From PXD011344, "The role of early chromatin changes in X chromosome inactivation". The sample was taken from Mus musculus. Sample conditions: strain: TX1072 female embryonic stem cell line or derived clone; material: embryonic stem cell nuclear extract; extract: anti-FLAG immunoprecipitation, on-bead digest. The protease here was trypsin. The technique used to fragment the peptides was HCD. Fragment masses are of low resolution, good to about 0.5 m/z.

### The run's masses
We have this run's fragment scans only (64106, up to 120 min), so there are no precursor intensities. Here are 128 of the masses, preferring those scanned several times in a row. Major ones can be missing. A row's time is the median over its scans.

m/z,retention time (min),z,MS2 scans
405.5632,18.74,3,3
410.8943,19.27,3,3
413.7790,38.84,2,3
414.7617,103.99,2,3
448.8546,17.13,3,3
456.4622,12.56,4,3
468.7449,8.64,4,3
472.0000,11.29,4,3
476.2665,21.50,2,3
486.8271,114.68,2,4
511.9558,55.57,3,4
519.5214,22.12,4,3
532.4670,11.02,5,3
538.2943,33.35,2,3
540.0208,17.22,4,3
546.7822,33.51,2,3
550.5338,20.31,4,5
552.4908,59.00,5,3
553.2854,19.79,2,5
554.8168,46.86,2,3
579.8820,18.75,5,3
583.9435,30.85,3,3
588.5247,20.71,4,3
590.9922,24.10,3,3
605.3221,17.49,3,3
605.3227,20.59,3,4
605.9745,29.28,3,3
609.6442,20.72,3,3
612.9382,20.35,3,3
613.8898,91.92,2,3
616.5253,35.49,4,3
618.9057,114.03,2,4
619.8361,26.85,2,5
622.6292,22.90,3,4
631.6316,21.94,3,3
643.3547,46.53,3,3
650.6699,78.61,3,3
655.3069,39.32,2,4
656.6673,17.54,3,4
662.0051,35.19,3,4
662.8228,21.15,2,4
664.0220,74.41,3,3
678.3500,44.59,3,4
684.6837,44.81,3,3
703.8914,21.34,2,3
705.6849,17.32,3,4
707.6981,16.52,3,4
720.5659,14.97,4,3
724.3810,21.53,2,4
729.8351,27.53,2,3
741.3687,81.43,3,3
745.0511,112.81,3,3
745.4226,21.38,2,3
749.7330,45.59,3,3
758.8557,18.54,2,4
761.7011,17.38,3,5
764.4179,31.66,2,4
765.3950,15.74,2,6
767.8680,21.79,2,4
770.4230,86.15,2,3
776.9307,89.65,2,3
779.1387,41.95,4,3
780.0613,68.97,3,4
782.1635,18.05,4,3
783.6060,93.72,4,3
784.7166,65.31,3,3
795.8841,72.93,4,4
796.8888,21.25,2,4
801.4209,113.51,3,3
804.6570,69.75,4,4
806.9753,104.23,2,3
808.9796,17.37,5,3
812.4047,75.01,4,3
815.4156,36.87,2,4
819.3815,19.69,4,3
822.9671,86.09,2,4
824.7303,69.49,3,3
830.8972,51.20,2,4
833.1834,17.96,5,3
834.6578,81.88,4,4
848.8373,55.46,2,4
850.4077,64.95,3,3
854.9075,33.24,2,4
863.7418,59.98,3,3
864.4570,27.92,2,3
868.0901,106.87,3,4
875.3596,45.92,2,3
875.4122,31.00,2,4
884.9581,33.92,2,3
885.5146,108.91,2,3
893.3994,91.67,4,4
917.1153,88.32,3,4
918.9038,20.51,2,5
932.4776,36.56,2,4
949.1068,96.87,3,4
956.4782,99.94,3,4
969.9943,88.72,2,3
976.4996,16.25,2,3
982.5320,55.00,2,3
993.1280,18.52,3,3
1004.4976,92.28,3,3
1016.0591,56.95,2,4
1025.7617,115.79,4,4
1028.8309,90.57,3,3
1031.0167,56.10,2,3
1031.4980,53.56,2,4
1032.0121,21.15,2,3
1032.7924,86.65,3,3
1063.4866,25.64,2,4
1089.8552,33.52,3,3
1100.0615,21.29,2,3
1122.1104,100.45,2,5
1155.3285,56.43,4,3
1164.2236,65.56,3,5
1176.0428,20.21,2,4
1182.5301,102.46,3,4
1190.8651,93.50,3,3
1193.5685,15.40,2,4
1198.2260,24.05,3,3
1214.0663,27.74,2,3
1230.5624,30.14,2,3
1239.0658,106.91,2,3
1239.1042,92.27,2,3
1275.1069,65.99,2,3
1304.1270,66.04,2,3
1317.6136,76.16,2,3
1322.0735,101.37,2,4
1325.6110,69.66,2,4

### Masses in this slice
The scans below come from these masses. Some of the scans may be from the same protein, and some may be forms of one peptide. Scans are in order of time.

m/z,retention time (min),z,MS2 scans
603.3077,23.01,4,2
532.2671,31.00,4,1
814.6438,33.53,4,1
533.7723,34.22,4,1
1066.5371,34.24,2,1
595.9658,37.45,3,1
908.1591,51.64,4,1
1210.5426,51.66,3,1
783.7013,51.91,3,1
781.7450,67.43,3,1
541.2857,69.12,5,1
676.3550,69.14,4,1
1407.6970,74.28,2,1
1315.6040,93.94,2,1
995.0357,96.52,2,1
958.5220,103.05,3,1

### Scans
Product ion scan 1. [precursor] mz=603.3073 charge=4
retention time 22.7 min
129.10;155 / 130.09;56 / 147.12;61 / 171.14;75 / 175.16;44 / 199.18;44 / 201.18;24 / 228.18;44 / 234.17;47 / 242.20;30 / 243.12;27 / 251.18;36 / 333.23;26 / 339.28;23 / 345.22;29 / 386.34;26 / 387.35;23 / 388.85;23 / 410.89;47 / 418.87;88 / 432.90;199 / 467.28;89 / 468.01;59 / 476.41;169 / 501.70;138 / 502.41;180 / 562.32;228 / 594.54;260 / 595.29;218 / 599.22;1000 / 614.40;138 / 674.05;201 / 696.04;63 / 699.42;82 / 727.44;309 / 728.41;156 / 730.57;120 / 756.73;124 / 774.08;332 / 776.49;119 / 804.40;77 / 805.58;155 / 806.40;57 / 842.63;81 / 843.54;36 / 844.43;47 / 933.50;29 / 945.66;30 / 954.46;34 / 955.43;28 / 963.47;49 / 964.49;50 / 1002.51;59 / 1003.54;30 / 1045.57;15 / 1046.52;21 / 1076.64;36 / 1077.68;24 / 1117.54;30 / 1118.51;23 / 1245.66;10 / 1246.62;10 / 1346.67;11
Assignment: QRTPMLHSLTQDGTWRPGNSK
Est. probability: 0.95
Marked peaks:
129.10	y(1)-H2O
147.12	y(1)
234.17	y(2)
242.20	b(4)^2+
386.34	b(3)
432.90	b(7)^2+
476.41	b(8)^2+
501.70	y(9)^2+
502.41	y(5)
562.32	y(15)^3+
599.22	parent-H2O^4+
614.40	b(5)
674.05	y(12)^2+
696.04	b(12)-H2O^2+
699.42	a(6)
727.44	b(6)
728.41	b(6) isotope
730.57	y(13)^2+
774.08	y(14)^2+
842.63	y(15)^2+
844.43	y(7)
933.50	b(8)-H2O
945.66	y(8)
964.49	y(17)^2+
1002.51	y(9)
1117.54	y(10)
1118.51	y(10) isotope
1245.66	y(11)
1246.62	y(11) isotope
1346.67	y(12)

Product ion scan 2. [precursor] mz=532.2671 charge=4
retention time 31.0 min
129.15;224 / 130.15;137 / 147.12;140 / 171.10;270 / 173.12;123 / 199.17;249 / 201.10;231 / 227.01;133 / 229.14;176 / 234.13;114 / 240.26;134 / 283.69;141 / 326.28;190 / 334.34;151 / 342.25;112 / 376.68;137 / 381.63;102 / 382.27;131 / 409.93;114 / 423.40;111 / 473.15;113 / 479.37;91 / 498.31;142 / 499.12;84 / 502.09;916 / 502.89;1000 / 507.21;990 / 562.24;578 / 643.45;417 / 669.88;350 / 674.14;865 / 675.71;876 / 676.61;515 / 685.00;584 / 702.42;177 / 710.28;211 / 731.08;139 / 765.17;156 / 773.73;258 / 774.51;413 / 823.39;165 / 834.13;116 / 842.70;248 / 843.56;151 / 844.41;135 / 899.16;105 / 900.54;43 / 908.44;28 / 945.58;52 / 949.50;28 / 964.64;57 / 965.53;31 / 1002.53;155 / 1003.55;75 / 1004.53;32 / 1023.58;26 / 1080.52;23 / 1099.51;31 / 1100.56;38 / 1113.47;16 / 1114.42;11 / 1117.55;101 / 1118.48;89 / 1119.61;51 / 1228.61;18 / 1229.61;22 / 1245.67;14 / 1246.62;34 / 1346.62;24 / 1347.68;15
Compared with scan 1, the neutral mass is about 284.16 Da lighter. Recurring here: scan 1's y(9), y(10), y(11), y(12), y(12)^2+, y(14)^2+, y(15)^2+ and y(17)^2+. Shifted by that mass, divided by the ion's charge: that scan's b(8)^2+ to 334.34 (b(6)^2+ here).
Assignment: TPMLHSLTQDGTWRPGNSK
Est. probability: 0.99
Marked peaks:
129.15	y(1)-H2O
147.12	y(1)
171.10	a(2)
199.17	b(2)
234.13	y(2)
334.34	b(6)^2+
502.09	y(5) or y(9)^2+
562.24	y(15)^3+ or b(5)-H2O
643.45	y(17)^3+
674.14	y(12)^2+
675.71	y(18)^3+
773.73	y(14)^2+
842.70	y(15)^2+
899.16	y(16)^2+
945.58	y(8)
964.64	y(17)^2+
1002.53	y(9)
1003.55	y(9) isotope
1099.51	y(10)-H2O
1100.56	y(10)-NH3
1117.55	y(10)
1118.48	y(10) isotope
1245.67	y(11)
1346.62	y(12)
1347.68	y(12) isotope

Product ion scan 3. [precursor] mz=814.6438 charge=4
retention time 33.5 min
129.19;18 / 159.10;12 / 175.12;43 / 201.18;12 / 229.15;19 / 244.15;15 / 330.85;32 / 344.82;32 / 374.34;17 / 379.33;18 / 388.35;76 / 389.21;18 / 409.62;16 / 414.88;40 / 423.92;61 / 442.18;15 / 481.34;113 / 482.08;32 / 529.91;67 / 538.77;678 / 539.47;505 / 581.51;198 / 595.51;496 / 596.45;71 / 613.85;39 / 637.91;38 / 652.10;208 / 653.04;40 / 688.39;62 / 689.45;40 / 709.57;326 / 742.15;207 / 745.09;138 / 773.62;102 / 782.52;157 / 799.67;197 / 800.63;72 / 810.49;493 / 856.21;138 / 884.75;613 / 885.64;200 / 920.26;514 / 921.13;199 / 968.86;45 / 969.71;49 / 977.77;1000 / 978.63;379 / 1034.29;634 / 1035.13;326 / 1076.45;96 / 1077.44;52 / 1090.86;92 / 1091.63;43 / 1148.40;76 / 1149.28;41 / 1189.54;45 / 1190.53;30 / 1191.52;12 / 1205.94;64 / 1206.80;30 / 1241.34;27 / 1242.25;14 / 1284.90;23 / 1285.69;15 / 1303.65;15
Assignment: SSGRYHSADDILDAGLDQQQRPQYIHER
Est. probability: 0.99
Marked peaks:
344.82	b(6)^2+
481.34	b(9)^2+
538.77	b(10)^2+
595.51	b(11)^2+
652.10	b(12)^2+ or y(16)^3+
688.39	b(6)
709.57	b(13)^2+
742.15	y(11)^2+
745.09	b(14)^2+
773.62	b(15)^2+
799.67	y(12)^2+
810.49	parent-H2O^4+
856.21	y(13)^2+
884.75	y(14)^2+
920.26	y(15)^2+
977.77	y(16)^2+
1034.29	y(17)^2+
1076.45	b(10)
1077.44	b(10) isotope
1090.86	y(18)^2+
1189.54	b(11)
1190.53	b(11) isotope
1241.34	y(21)^2+
1284.90	y(22)^2+

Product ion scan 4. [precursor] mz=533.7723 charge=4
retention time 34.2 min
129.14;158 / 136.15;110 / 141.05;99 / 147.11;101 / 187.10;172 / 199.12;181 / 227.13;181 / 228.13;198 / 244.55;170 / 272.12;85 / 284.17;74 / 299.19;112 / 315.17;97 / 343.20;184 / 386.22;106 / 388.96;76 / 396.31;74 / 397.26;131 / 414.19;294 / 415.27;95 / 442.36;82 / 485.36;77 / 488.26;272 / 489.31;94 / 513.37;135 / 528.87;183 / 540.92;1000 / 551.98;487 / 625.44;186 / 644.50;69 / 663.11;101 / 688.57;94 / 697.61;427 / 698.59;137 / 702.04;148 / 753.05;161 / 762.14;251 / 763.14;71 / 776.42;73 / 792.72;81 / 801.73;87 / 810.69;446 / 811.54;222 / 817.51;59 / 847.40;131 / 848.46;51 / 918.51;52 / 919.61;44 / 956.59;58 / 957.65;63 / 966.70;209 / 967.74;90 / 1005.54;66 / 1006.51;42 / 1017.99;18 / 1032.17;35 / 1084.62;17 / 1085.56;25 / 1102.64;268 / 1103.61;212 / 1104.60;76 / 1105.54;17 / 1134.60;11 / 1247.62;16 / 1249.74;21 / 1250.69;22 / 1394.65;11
Assignment: ADVGAVPEGSFPSTYKEHLK
Est. probability: 0.99
Marked peaks:
129.14	y(1)-H2O
136.15	imm. Y
147.11	y(1)
187.10	b(2)
199.12	y(3)^2+
315.17	a(4)
343.20	b(4)
386.22	a(5)
396.31	b(5)-H2O
397.26	y(3)
414.19	b(5)
415.27	b(5) isotope
442.36	b(10)^2+
485.36	a(6)
513.37	b(6)
540.92	y(14)^3+
551.98	y(9)^2+
625.44	y(10)^2+
688.57	y(12)-H2O^2+
697.61	y(12)^2+
753.05	y(13)-H2O^2+
762.14	y(13)^2+
810.69	y(14)^2+
817.51	y(6)
918.51	y(7)
1005.54	y(8)
1006.51	y(8) isotope
1085.56	y(9)-NH3
1102.64	y(9)
1103.61	y(9) isotope
1249.74	y(10)

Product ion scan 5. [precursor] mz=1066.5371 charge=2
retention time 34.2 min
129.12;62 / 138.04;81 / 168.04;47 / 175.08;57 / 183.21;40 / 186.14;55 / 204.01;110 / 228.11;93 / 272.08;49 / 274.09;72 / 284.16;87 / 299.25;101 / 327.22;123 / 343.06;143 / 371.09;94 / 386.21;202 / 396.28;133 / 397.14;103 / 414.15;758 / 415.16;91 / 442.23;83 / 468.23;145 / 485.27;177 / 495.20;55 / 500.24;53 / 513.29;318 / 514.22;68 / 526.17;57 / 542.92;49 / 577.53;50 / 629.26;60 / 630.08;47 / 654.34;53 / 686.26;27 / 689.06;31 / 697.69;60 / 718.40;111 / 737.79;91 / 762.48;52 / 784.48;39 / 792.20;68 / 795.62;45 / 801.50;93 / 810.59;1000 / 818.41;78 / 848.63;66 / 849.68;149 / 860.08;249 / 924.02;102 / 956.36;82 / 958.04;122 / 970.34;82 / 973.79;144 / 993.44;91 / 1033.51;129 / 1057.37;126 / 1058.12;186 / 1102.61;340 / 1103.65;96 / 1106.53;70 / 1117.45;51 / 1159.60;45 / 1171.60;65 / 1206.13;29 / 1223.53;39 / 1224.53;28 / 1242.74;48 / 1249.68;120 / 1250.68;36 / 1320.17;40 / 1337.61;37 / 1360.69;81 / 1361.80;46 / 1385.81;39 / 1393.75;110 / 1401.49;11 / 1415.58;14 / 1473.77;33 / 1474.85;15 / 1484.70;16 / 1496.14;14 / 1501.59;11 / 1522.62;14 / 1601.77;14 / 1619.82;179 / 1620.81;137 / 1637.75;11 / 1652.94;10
The same neutral mass as scan 4, in a different charge state and at about the same time. The peaks in common include that scan's b(4), b(5), b(6), y(9), y(10) and y(14)^2+.
Assignment: ADVGAVPEGSFPSTYKEHLK
Est. probability: 0.99
Marked peaks:
129.12	y(1)-H2O
343.06	b(4)
386.21	a(5)
396.28	b(5)-H2O
414.15	b(5)
415.16	b(5) isotope
485.27	a(6)
495.20	b(6)-H2O
513.29	b(6)
514.22	b(6) isotope
526.17	y(4)
654.34	y(5)
801.50	y(14)-H2O^2+
810.59	y(14)^2+
860.08	y(15)^2+
924.02	y(17)^2+
973.79	y(18)^2+
993.44	b(19)^2+
1057.37	parent-H2O^2+
1102.61	y(9)
1103.65	y(9) isotope
1249.68	y(10)
1250.68	y(10) isotope
1393.75	y(12)
1601.77	y(14)-H2O
1619.82	y(14)
1620.81	y(14) isotope

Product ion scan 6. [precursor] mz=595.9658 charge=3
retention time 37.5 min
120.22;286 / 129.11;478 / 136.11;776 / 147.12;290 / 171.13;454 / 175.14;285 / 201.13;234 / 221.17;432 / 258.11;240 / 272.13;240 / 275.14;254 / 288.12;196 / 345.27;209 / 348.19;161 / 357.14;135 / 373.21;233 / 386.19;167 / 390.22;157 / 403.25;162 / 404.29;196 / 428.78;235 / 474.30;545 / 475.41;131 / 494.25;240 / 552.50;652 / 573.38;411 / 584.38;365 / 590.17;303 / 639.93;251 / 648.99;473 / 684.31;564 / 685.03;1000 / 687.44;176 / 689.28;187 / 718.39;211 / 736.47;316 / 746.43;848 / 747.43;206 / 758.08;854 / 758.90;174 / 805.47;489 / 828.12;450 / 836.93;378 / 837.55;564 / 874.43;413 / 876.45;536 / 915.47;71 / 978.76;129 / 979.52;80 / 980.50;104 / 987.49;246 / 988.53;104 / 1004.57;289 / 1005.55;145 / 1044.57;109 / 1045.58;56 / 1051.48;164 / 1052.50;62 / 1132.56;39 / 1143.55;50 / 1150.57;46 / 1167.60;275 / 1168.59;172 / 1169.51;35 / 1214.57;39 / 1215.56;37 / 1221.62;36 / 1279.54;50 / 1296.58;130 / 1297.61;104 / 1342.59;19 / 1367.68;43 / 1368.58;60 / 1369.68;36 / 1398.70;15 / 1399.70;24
Assignment: LGTFAEYQASWKEQK
Est. probability: 0.99
Marked peaks:
120.22	imm. F
129.11	y(1)-H2O
136.11	imm. Y
147.12	y(1)
171.13	b(2)
258.11	y(2)-NH3
272.13	b(3)
275.14	y(2)
386.19	y(3)-H2O
390.22	y(9)^3+
403.25	y(6)^2+
404.29	y(3)
494.25	y(8)-NH3^2+ or y(8)-H2O^2+
584.38	y(9)^2+
590.17	parent-H2O^3+
639.93	y(10)-H2O^2+
648.99	y(10)^2+
684.31	y(11)^2+
718.39	y(5)
758.08	y(12)^2+
805.47	y(6)
836.93	y(14)^2+
876.45	y(7)
987.49	y(8)-NH3
988.53	y(8)-NH3 isotope
1004.57	y(8)
1005.55	y(8) isotope
1051.48	b(10)-NH3
1052.50	b(10)-NH3 isotope
1150.57	y(9)-NH3
1167.60	y(9)
1168.59	y(9) isotope
1279.54	y(10)-NH3
1296.58	y(10)
1297.61	y(10) isotope
1367.68	y(11)

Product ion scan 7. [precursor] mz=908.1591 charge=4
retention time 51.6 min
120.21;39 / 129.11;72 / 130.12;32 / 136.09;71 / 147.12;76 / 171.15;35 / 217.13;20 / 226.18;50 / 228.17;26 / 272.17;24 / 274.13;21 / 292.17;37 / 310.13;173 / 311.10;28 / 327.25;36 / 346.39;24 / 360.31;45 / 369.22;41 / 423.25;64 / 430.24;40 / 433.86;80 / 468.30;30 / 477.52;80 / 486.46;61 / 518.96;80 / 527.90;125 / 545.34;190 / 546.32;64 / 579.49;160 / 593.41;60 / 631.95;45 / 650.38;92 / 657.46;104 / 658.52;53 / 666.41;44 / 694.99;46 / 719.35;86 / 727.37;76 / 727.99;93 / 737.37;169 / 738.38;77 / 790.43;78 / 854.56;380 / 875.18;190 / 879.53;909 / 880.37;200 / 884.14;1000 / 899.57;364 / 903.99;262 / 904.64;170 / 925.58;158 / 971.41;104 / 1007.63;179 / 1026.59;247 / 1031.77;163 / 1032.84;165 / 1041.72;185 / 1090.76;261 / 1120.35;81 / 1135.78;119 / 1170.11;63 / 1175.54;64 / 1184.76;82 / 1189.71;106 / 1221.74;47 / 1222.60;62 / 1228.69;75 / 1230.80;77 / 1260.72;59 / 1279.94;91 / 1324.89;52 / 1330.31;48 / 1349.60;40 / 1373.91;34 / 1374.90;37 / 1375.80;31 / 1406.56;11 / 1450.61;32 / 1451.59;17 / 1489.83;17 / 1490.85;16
Assignment: RDSAYGSFSTCSSTPDHTLPKADASS[Phospho]TENILYK
Est. probability: 0.50
Could also be: RDSAYGSFSTCSSTPDHTLPKADAS[Phospho]STENILYK (0.45)
Marked peaks for the first candidate:
120.21	imm. F
136.09	imm. Y
147.12	y(1)
272.17	b(2)
292.17	y(2)-H2O
310.13	y(2)
369.22	b(7)^2+
423.25	y(3)
430.24	b(4)
518.96	y(9)-H3PO4^2+
527.90	b(10)-H2O^2+
593.41	b(5)
650.38	y(5)
719.35	b(7)-H2O
737.37	b(7)
738.38	b(7) isotope
854.56	y(24)-H3PO4^3+
884.14	parent-H3PO4^4+
903.99	parent-H2O^4+
971.41	b(9)
1007.63	b(19)^2+
1041.72	y(19)-H3PO4^2+ or y(18)^2+
1090.76	y(19)^2+
1120.35	b(21)^2+ or y(31)^3+
1135.78	y(21)-H3PO4^2+
1175.54	b(11)
1184.76	y(21)^2+
1222.60	y(11)-H3PO4
1230.80	y(23)-H3PO4^2+
1279.94	y(23)^2+
1324.89	y(25)-H3PO4^2+
1330.31	y(24)^2+
1349.60	b(13)
1373.91	y(25)^2+
1450.61	b(14)
1451.59	b(14) isotope

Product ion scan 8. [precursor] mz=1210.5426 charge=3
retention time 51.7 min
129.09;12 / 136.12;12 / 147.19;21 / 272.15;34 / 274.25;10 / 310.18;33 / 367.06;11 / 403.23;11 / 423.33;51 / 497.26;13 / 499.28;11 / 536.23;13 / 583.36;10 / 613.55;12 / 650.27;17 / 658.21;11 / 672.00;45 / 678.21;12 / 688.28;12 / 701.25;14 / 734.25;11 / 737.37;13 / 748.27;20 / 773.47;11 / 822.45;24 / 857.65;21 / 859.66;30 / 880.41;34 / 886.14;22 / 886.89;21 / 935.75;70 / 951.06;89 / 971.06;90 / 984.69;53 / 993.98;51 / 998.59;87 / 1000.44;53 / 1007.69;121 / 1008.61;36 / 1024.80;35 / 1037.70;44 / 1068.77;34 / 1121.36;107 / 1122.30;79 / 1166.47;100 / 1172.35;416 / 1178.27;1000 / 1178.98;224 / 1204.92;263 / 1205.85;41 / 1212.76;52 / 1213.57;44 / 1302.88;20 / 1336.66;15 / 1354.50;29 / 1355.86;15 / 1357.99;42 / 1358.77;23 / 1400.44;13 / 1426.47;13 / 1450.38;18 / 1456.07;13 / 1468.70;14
Assignment: RDSAYGSFSTCSSTPDHTLPKADASS[Phospho]TENILYK
Est. probability: 0.45
Could also be: RDSAYGSFSTCSSTPDHTLPKADAS[Phospho]STENILYK (0.40)
Marked peaks for the first candidate:
147.19	y(1)
272.15	b(2)
310.18	y(2)
423.33	y(3)
880.41	y(7)
935.75	y(17)-H3PO4^2+
951.06	b(18)^2+
984.69	y(17)^2+
998.59	b(19)-H2O^2+
1007.69	b(19)^2+
1178.27	parent-H3PO4^3+
1178.98	y(22)-H3PO4^2+
1204.92	parent-H2O^3+

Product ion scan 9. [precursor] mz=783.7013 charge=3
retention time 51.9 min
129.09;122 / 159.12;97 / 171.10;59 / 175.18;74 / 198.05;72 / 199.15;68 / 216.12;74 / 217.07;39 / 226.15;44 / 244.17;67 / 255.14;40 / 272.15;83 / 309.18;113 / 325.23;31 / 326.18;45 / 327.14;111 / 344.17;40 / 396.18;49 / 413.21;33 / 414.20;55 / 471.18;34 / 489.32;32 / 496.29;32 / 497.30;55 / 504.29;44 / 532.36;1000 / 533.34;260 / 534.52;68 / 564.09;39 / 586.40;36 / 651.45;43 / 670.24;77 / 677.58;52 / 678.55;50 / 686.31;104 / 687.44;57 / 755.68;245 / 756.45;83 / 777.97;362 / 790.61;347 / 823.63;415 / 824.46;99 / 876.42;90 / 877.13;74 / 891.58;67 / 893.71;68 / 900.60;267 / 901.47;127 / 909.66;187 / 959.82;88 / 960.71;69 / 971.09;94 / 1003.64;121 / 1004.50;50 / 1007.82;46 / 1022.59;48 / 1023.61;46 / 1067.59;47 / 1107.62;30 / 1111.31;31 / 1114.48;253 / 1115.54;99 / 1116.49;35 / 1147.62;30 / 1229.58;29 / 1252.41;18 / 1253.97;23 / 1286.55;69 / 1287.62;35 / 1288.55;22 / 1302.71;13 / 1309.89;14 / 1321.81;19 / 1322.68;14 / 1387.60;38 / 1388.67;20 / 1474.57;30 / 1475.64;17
Assignment: no peptide assigned

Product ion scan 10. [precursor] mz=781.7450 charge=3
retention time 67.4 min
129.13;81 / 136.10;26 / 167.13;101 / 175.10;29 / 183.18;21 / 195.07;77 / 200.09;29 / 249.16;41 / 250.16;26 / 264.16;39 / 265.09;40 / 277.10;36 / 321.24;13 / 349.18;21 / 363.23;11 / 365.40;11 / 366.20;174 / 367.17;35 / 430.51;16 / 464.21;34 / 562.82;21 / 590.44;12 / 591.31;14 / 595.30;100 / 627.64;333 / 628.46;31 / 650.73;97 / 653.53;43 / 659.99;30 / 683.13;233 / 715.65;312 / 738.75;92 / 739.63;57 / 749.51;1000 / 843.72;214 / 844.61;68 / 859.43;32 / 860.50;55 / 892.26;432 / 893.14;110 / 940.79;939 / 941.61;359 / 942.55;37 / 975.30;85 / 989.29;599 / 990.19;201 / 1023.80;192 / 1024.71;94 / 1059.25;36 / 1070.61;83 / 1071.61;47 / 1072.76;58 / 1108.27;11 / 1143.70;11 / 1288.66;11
Assignment: KAPS[Phospho]PPPLGLPLRSDSFSVAAR
Est. probability: 0.85
Marked peaks:
175.10	y(1)
183.18	b(2)-NH3
200.09	b(2)
366.20	b(4)-H3PO4
367.17	b(4)-H3PO4 isotope
464.21	b(4)
562.82	y(16)^3+
595.30	y(17)^3+
627.64	y(18)^3+
650.73	y(19)-H3PO4^3+ or y(6)
653.53	y(12)^2+
683.13	y(19)^3+
715.65	y(20)^3+
738.75	y(14)^2+
749.51	parent-H3PO4^3+
843.72	y(16)^2+
892.26	y(17)^2+
940.79	y(18)^2+
975.30	y(19)-H3PO4^2+
1023.80	y(20)-H3PO4^2+ or y(19)^2+
1059.25	y(21)-H3PO4^2+
1072.76	y(20)^2+

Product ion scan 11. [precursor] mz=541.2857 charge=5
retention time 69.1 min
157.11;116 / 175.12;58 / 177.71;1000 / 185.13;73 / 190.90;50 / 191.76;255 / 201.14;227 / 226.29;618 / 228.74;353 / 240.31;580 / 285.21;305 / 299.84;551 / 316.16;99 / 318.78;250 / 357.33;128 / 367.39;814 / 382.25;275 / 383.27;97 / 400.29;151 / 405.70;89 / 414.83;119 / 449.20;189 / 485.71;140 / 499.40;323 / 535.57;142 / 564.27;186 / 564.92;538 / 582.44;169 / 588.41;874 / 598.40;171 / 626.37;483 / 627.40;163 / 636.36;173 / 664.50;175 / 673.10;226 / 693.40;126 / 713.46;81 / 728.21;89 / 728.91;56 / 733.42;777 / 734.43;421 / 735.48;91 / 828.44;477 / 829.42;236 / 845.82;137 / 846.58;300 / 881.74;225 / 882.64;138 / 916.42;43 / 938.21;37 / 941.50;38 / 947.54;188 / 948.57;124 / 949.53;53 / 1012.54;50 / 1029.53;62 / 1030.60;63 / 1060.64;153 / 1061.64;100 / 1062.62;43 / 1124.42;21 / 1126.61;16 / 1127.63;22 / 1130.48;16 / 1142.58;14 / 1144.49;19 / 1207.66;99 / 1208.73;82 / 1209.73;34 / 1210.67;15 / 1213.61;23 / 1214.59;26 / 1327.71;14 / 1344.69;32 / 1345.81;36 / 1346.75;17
Assignment: ARGPPFSDLASMQHFITLPHVQPR
Est. probability: 0.99
Marked peaks:
157.11	y(1)-H2O
175.12	y(1)
191.76	b(4)^2+
240.31	b(5)^2+
285.21	b(3)
318.78	y(5)^2+
357.33	b(7)^2+
367.39	y(6)^2+
382.25	b(4)
400.29	y(3)
414.83	b(8)^2+
499.40	y(4)
535.57	y(13)^3+
588.41	y(15)^3+
598.40	a(6)
626.37	b(6)
627.40	b(6) isotope
636.36	y(5)
673.10	y(11)^2+
693.40	y(18)^3+
713.46	b(7)
733.42	y(6)
734.43	y(6) isotope
828.44	b(8)
829.42	b(8) isotope
845.82	y(14)^2+
846.58	y(7)
881.74	y(15)^2+
938.21	y(16)^2+
941.50	b(9)
947.54	y(8)
948.57	y(8) isotope
1012.54	b(10)
1060.64	y(9)
1061.64	y(9) isotope
1207.66	y(10)
1208.73	y(10) isotope
1213.61	b(12)-NH3
1344.69	y(11)

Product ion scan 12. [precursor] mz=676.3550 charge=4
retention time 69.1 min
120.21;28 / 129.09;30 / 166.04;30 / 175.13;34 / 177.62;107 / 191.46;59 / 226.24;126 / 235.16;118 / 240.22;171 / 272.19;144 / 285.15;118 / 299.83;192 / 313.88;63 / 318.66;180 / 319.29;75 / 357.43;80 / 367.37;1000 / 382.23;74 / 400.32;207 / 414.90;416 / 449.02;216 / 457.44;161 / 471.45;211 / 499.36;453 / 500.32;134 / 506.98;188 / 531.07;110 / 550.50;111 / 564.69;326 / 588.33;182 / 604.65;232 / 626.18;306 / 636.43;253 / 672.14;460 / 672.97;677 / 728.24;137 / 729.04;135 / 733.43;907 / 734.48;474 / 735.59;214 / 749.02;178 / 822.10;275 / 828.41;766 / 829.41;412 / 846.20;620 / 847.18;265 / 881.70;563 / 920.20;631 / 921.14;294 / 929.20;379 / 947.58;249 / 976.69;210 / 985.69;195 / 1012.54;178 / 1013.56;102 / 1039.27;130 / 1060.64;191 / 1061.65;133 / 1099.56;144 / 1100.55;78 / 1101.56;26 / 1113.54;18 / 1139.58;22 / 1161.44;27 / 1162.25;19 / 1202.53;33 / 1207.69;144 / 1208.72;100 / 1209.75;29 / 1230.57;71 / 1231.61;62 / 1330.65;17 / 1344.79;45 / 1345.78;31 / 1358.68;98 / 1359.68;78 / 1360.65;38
Same neutral mass as scan 11, at another charge and at about the same time. Shared peaks include that scan's y(8), y(9), y(10), y(11), y(11)^2+, y(14)^2+, y(15)^2+ and y(15)^3+.
Assignment: ARGPPFSDLASMQHFITLPHVQPR
Est. probability: 0.99
Marked peaks:
120.21	imm. F
175.13	y(1)
240.22	b(5)^2+
272.19	y(2)
285.15	b(3)
313.88	b(6)^2+
318.66	y(5)^2+
357.43	b(7)^2+
367.37	y(6)^2+
400.32	y(3)
414.90	b(8)^2+
471.45	b(9)^2+
499.36	y(4)
500.32	y(4) isotope
506.98	b(10)^2+
531.07	y(9)^2+
550.50	b(11)^2+
564.69	y(14)^3+
588.33	y(15)^3+
604.65	y(10)^2+
636.43	y(5)
672.14	parent-H2O^4+
672.97	y(11)^2+
733.43	y(6)
734.48	y(6) isotope
822.10	b(15)^2+
828.41	b(8)
829.41	b(8) isotope
846.20	y(14)^2+
881.70	y(15)^2+
920.20	b(17)-H2O^2+
929.20	b(17)^2+
947.58	y(8)
976.69	b(18)-H2O^2+
985.69	b(18)^2+
1012.54	b(10)
1013.56	b(10) isotope
1039.27	y(18)^2+
1060.64	y(9)
1061.65	y(9) isotope
1099.56	b(11)
1100.55	b(11) isotope
1161.44	y(20)^2+
1207.69	y(10)
1208.72	y(10) isotope
1230.57	b(12)
1231.61	b(12) isotope
1344.79	y(11)
1345.78	y(11) isotope
1358.68	b(13)
1359.68	b(13) isotope

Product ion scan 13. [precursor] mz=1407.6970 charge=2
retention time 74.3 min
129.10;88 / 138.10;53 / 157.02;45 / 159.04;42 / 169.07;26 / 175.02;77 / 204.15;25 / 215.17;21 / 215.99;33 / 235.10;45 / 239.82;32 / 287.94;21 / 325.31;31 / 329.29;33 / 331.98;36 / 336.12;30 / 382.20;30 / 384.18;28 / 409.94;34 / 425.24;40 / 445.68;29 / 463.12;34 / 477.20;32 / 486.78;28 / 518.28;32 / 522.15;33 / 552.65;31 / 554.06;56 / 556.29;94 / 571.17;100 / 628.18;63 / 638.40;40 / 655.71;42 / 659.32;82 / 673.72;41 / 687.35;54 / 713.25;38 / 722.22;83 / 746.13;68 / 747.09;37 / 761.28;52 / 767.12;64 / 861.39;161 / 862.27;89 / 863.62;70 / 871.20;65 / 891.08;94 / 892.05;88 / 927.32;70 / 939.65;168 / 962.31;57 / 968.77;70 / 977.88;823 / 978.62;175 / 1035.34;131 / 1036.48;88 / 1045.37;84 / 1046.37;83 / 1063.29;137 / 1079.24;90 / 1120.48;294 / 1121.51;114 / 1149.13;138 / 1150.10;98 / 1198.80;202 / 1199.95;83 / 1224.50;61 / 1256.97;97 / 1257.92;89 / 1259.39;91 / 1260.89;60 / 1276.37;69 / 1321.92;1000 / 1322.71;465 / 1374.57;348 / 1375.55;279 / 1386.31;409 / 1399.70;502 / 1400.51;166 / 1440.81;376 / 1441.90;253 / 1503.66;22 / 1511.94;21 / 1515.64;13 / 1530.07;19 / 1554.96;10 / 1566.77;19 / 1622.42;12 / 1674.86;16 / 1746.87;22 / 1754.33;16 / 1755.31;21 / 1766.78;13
Assignment: GDYWHSDTTPVDLEYPLLRPVGQR
Est. probability: 0.99
Marked peaks:
157.02	y(1)-H2O
159.04	imm. W
175.02	y(1)
336.12	b(3)
522.15	b(4)
556.29	y(5)
659.32	b(5)
746.13	b(6)
747.09	b(6) isotope
861.39	b(7)
862.27	b(7) isotope
962.31	b(8)
977.88	y(17)^2+
1045.37	b(9)-H2O
1063.29	b(9)
1198.80	y(10)
1199.95	y(10) isotope
1259.39	b(11)
1321.92	y(22)^2+
1374.57	b(12)
1375.55	b(12) isotope
1440.81	y(12)
1441.90	y(12) isotope

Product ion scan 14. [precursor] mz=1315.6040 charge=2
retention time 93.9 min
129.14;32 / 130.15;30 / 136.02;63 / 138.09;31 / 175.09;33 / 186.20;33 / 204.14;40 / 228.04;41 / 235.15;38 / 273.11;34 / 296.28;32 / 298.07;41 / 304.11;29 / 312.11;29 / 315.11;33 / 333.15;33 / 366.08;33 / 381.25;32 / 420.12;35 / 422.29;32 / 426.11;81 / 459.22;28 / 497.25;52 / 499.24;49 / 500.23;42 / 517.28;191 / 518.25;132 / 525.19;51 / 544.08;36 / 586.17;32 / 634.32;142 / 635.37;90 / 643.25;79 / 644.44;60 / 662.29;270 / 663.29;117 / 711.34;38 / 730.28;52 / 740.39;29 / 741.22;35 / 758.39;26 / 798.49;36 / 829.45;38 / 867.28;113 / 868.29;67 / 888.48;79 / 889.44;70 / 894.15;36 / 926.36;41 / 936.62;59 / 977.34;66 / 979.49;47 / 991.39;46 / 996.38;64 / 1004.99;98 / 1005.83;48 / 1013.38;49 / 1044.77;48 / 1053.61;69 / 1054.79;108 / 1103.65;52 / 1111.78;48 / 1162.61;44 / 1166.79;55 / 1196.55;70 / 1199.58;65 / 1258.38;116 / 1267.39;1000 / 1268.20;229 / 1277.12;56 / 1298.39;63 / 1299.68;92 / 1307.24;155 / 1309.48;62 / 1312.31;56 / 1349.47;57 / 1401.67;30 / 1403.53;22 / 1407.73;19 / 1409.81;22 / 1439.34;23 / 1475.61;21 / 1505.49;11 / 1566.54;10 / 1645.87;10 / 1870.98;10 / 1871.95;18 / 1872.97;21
Assignment: YFDVHPEPAASLFLNTSGS[Phospho]PSWK
Est. probability: 0.90
Marked peaks:
129.14	y(1)-H2O
315.11	y(2)-H2O
333.15	y(2)
420.12	y(3)
426.11	b(3)
497.25	a(4)
499.24	y(4)-H2O
517.28	y(4)
525.19	b(4)
586.17	y(5)-H3PO4
634.32	a(5)
643.25	y(6)-H3PO4
662.29	b(5)
663.29	b(5) isotope
730.28	y(7)-H3PO4
888.48	b(7)
1004.99	y(19)-H3PO4^2+
1053.61	y(19)^2+
1111.78	y(21)-H3PO4^2+
1196.55	b(11)-H2O
1299.68	a(12)
1309.48	b(12)-H2O
1645.87	y(15)
1870.98	y(18)-H3PO4

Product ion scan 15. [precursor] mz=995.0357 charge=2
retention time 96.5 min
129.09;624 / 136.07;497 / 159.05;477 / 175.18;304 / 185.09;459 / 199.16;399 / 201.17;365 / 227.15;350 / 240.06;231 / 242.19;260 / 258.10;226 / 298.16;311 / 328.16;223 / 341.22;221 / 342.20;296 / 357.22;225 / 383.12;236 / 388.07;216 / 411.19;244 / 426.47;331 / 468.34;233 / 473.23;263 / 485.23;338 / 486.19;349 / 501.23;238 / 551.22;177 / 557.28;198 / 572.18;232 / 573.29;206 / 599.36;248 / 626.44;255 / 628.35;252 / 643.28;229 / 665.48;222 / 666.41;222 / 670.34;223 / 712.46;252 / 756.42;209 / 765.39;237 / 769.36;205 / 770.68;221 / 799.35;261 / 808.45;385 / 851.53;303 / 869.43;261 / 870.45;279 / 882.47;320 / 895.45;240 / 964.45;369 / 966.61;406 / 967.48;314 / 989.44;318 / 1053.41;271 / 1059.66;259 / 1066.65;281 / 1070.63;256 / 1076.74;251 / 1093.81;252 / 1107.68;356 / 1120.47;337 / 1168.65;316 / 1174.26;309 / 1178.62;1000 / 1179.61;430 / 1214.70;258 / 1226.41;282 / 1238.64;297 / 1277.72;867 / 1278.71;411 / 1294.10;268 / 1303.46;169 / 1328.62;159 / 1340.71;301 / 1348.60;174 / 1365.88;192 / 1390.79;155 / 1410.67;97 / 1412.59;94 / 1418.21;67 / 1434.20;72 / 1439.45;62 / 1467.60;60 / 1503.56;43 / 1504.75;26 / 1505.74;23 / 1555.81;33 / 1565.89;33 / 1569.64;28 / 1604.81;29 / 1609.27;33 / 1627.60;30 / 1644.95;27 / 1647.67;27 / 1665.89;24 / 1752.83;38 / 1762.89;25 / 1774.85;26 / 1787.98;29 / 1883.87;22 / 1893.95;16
Assignment: LLAGDEIVAINDVSLSGFR
Est. probability: 0.99
Marked peaks:
175.18	y(1)
199.16	a(2)
227.15	b(2)
298.16	b(3)
599.36	b(6)
712.46	b(7)
765.39	y(7)
882.47	b(9)
1107.68	y(10)
1178.62	y(11)
1179.61	y(11) isotope
1277.72	y(12)
1278.71	y(12) isotope
1390.79	y(13)
1410.67	b(14)
1762.89	y(17)

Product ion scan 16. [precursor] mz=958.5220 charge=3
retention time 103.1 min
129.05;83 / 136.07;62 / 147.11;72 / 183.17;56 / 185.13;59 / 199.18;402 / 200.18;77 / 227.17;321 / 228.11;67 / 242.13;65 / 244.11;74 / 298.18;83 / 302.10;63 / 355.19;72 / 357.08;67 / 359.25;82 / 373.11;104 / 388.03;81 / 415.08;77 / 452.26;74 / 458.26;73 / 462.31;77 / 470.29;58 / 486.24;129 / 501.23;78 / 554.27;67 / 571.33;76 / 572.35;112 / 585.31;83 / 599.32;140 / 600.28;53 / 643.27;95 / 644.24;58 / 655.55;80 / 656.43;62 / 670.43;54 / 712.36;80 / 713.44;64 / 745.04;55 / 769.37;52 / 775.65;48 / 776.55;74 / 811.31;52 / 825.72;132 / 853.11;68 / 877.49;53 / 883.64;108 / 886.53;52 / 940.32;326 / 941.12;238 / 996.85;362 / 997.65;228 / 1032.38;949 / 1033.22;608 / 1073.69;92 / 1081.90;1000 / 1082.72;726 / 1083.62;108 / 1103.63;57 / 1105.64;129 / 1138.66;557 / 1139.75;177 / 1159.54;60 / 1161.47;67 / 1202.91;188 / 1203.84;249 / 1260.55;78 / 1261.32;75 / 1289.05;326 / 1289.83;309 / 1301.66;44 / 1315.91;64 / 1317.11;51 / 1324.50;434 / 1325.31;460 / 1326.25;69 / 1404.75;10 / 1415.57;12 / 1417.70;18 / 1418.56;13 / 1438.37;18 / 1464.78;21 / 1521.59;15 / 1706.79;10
Against scan 15, this peptide measures about 884.49 Da heavier. The peaks in common include scan 15's b(2), b(3), b(6) and b(7).
Assignment: LLAGDEIVAINDVSLSGFRQEAICLVK
Est. probability: 0.99
Marked peaks:
129.05	y(1)-H2O
147.11	y(1)
199.18	a(2)
227.17	b(2)
298.18	b(3)
355.19	b(4)
359.25	y(3)
388.03	y(7)^2+
462.31	y(4)
470.29	b(5)
571.33	a(6)
599.32	b(6)
600.28	b(6) isotope
712.36	b(7)
811.31	b(8)
825.72	y(15)^2+ or b(17)-H2O^2+
886.53	y(8)-NH3
940.32	y(17)^2+
996.85	y(18)^2+
1032.38	y(19)^2+
1081.90	y(20)^2+
1105.64	b(21)-H2O^2+
1202.91	y(22)^2+
1289.05	y(24)^2+
1324.50	y(25)^2+

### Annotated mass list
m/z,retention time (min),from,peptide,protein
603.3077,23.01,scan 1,QRTPMLHSLTQDGTWRPGNSK,Shroom2
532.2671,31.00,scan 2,TPMLHSLTQDGTWRPGNSK,Shroom2
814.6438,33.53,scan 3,SSGRYHSADDILDAGLDQQQRPQYIHER,Shroom2
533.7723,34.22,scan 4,ADVGAVPEGSFPSTYKEHLK,Shroom2
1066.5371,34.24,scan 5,ADVGAVPEGSFPSTYKEHLK,Shroom2
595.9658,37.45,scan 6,LGTFAEYQASWKEQK,Shroom2
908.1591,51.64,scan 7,RDSAYGSFSTCSSTPDHTLPKADASS[Phospho]TENILYK (site uncertain),Shroom2
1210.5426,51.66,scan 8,RDSAYGSFSTCSSTPDHTLPKADASS[Phospho]TENILYK (site uncertain),Shroom2
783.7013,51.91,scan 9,unlabelled,-
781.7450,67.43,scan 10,KAPS[Phospho]PPPLGLPLRSDSFSVAAR,Shroom2
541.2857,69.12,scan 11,ARGPPFSDLASMQHFITLPHVQPR,Shroom2
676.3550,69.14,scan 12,ARGPPFSDLASMQHFITLPHVQPR,Shroom2
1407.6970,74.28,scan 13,GDYWHSDTTPVDLEYPLLRPVGQR,Shroom2
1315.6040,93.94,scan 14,YFDVHPEPAASLFLNTSGS[Phospho]PSWK,Shroom2
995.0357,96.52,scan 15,LLAGDEIVAINDVSLSGFR,Shroom2
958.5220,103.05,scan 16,LLAGDEIVAINDVSLSGFRQEAICLVK,Shroom2

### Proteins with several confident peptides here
- Scans 1, 2, 3, 4, 5, 6, 7, 8, 10, 11, 12, 13, 14, 15 and 16: 12 peptides of Protein Shroom2 (Shroom2, A2ALU4). These scans cover residues 68-94, 122-144, 211-243, 315-336, 341-364, 515-538, 604-624, 687-706, 908-922 and 929-956 of its 1481 residues.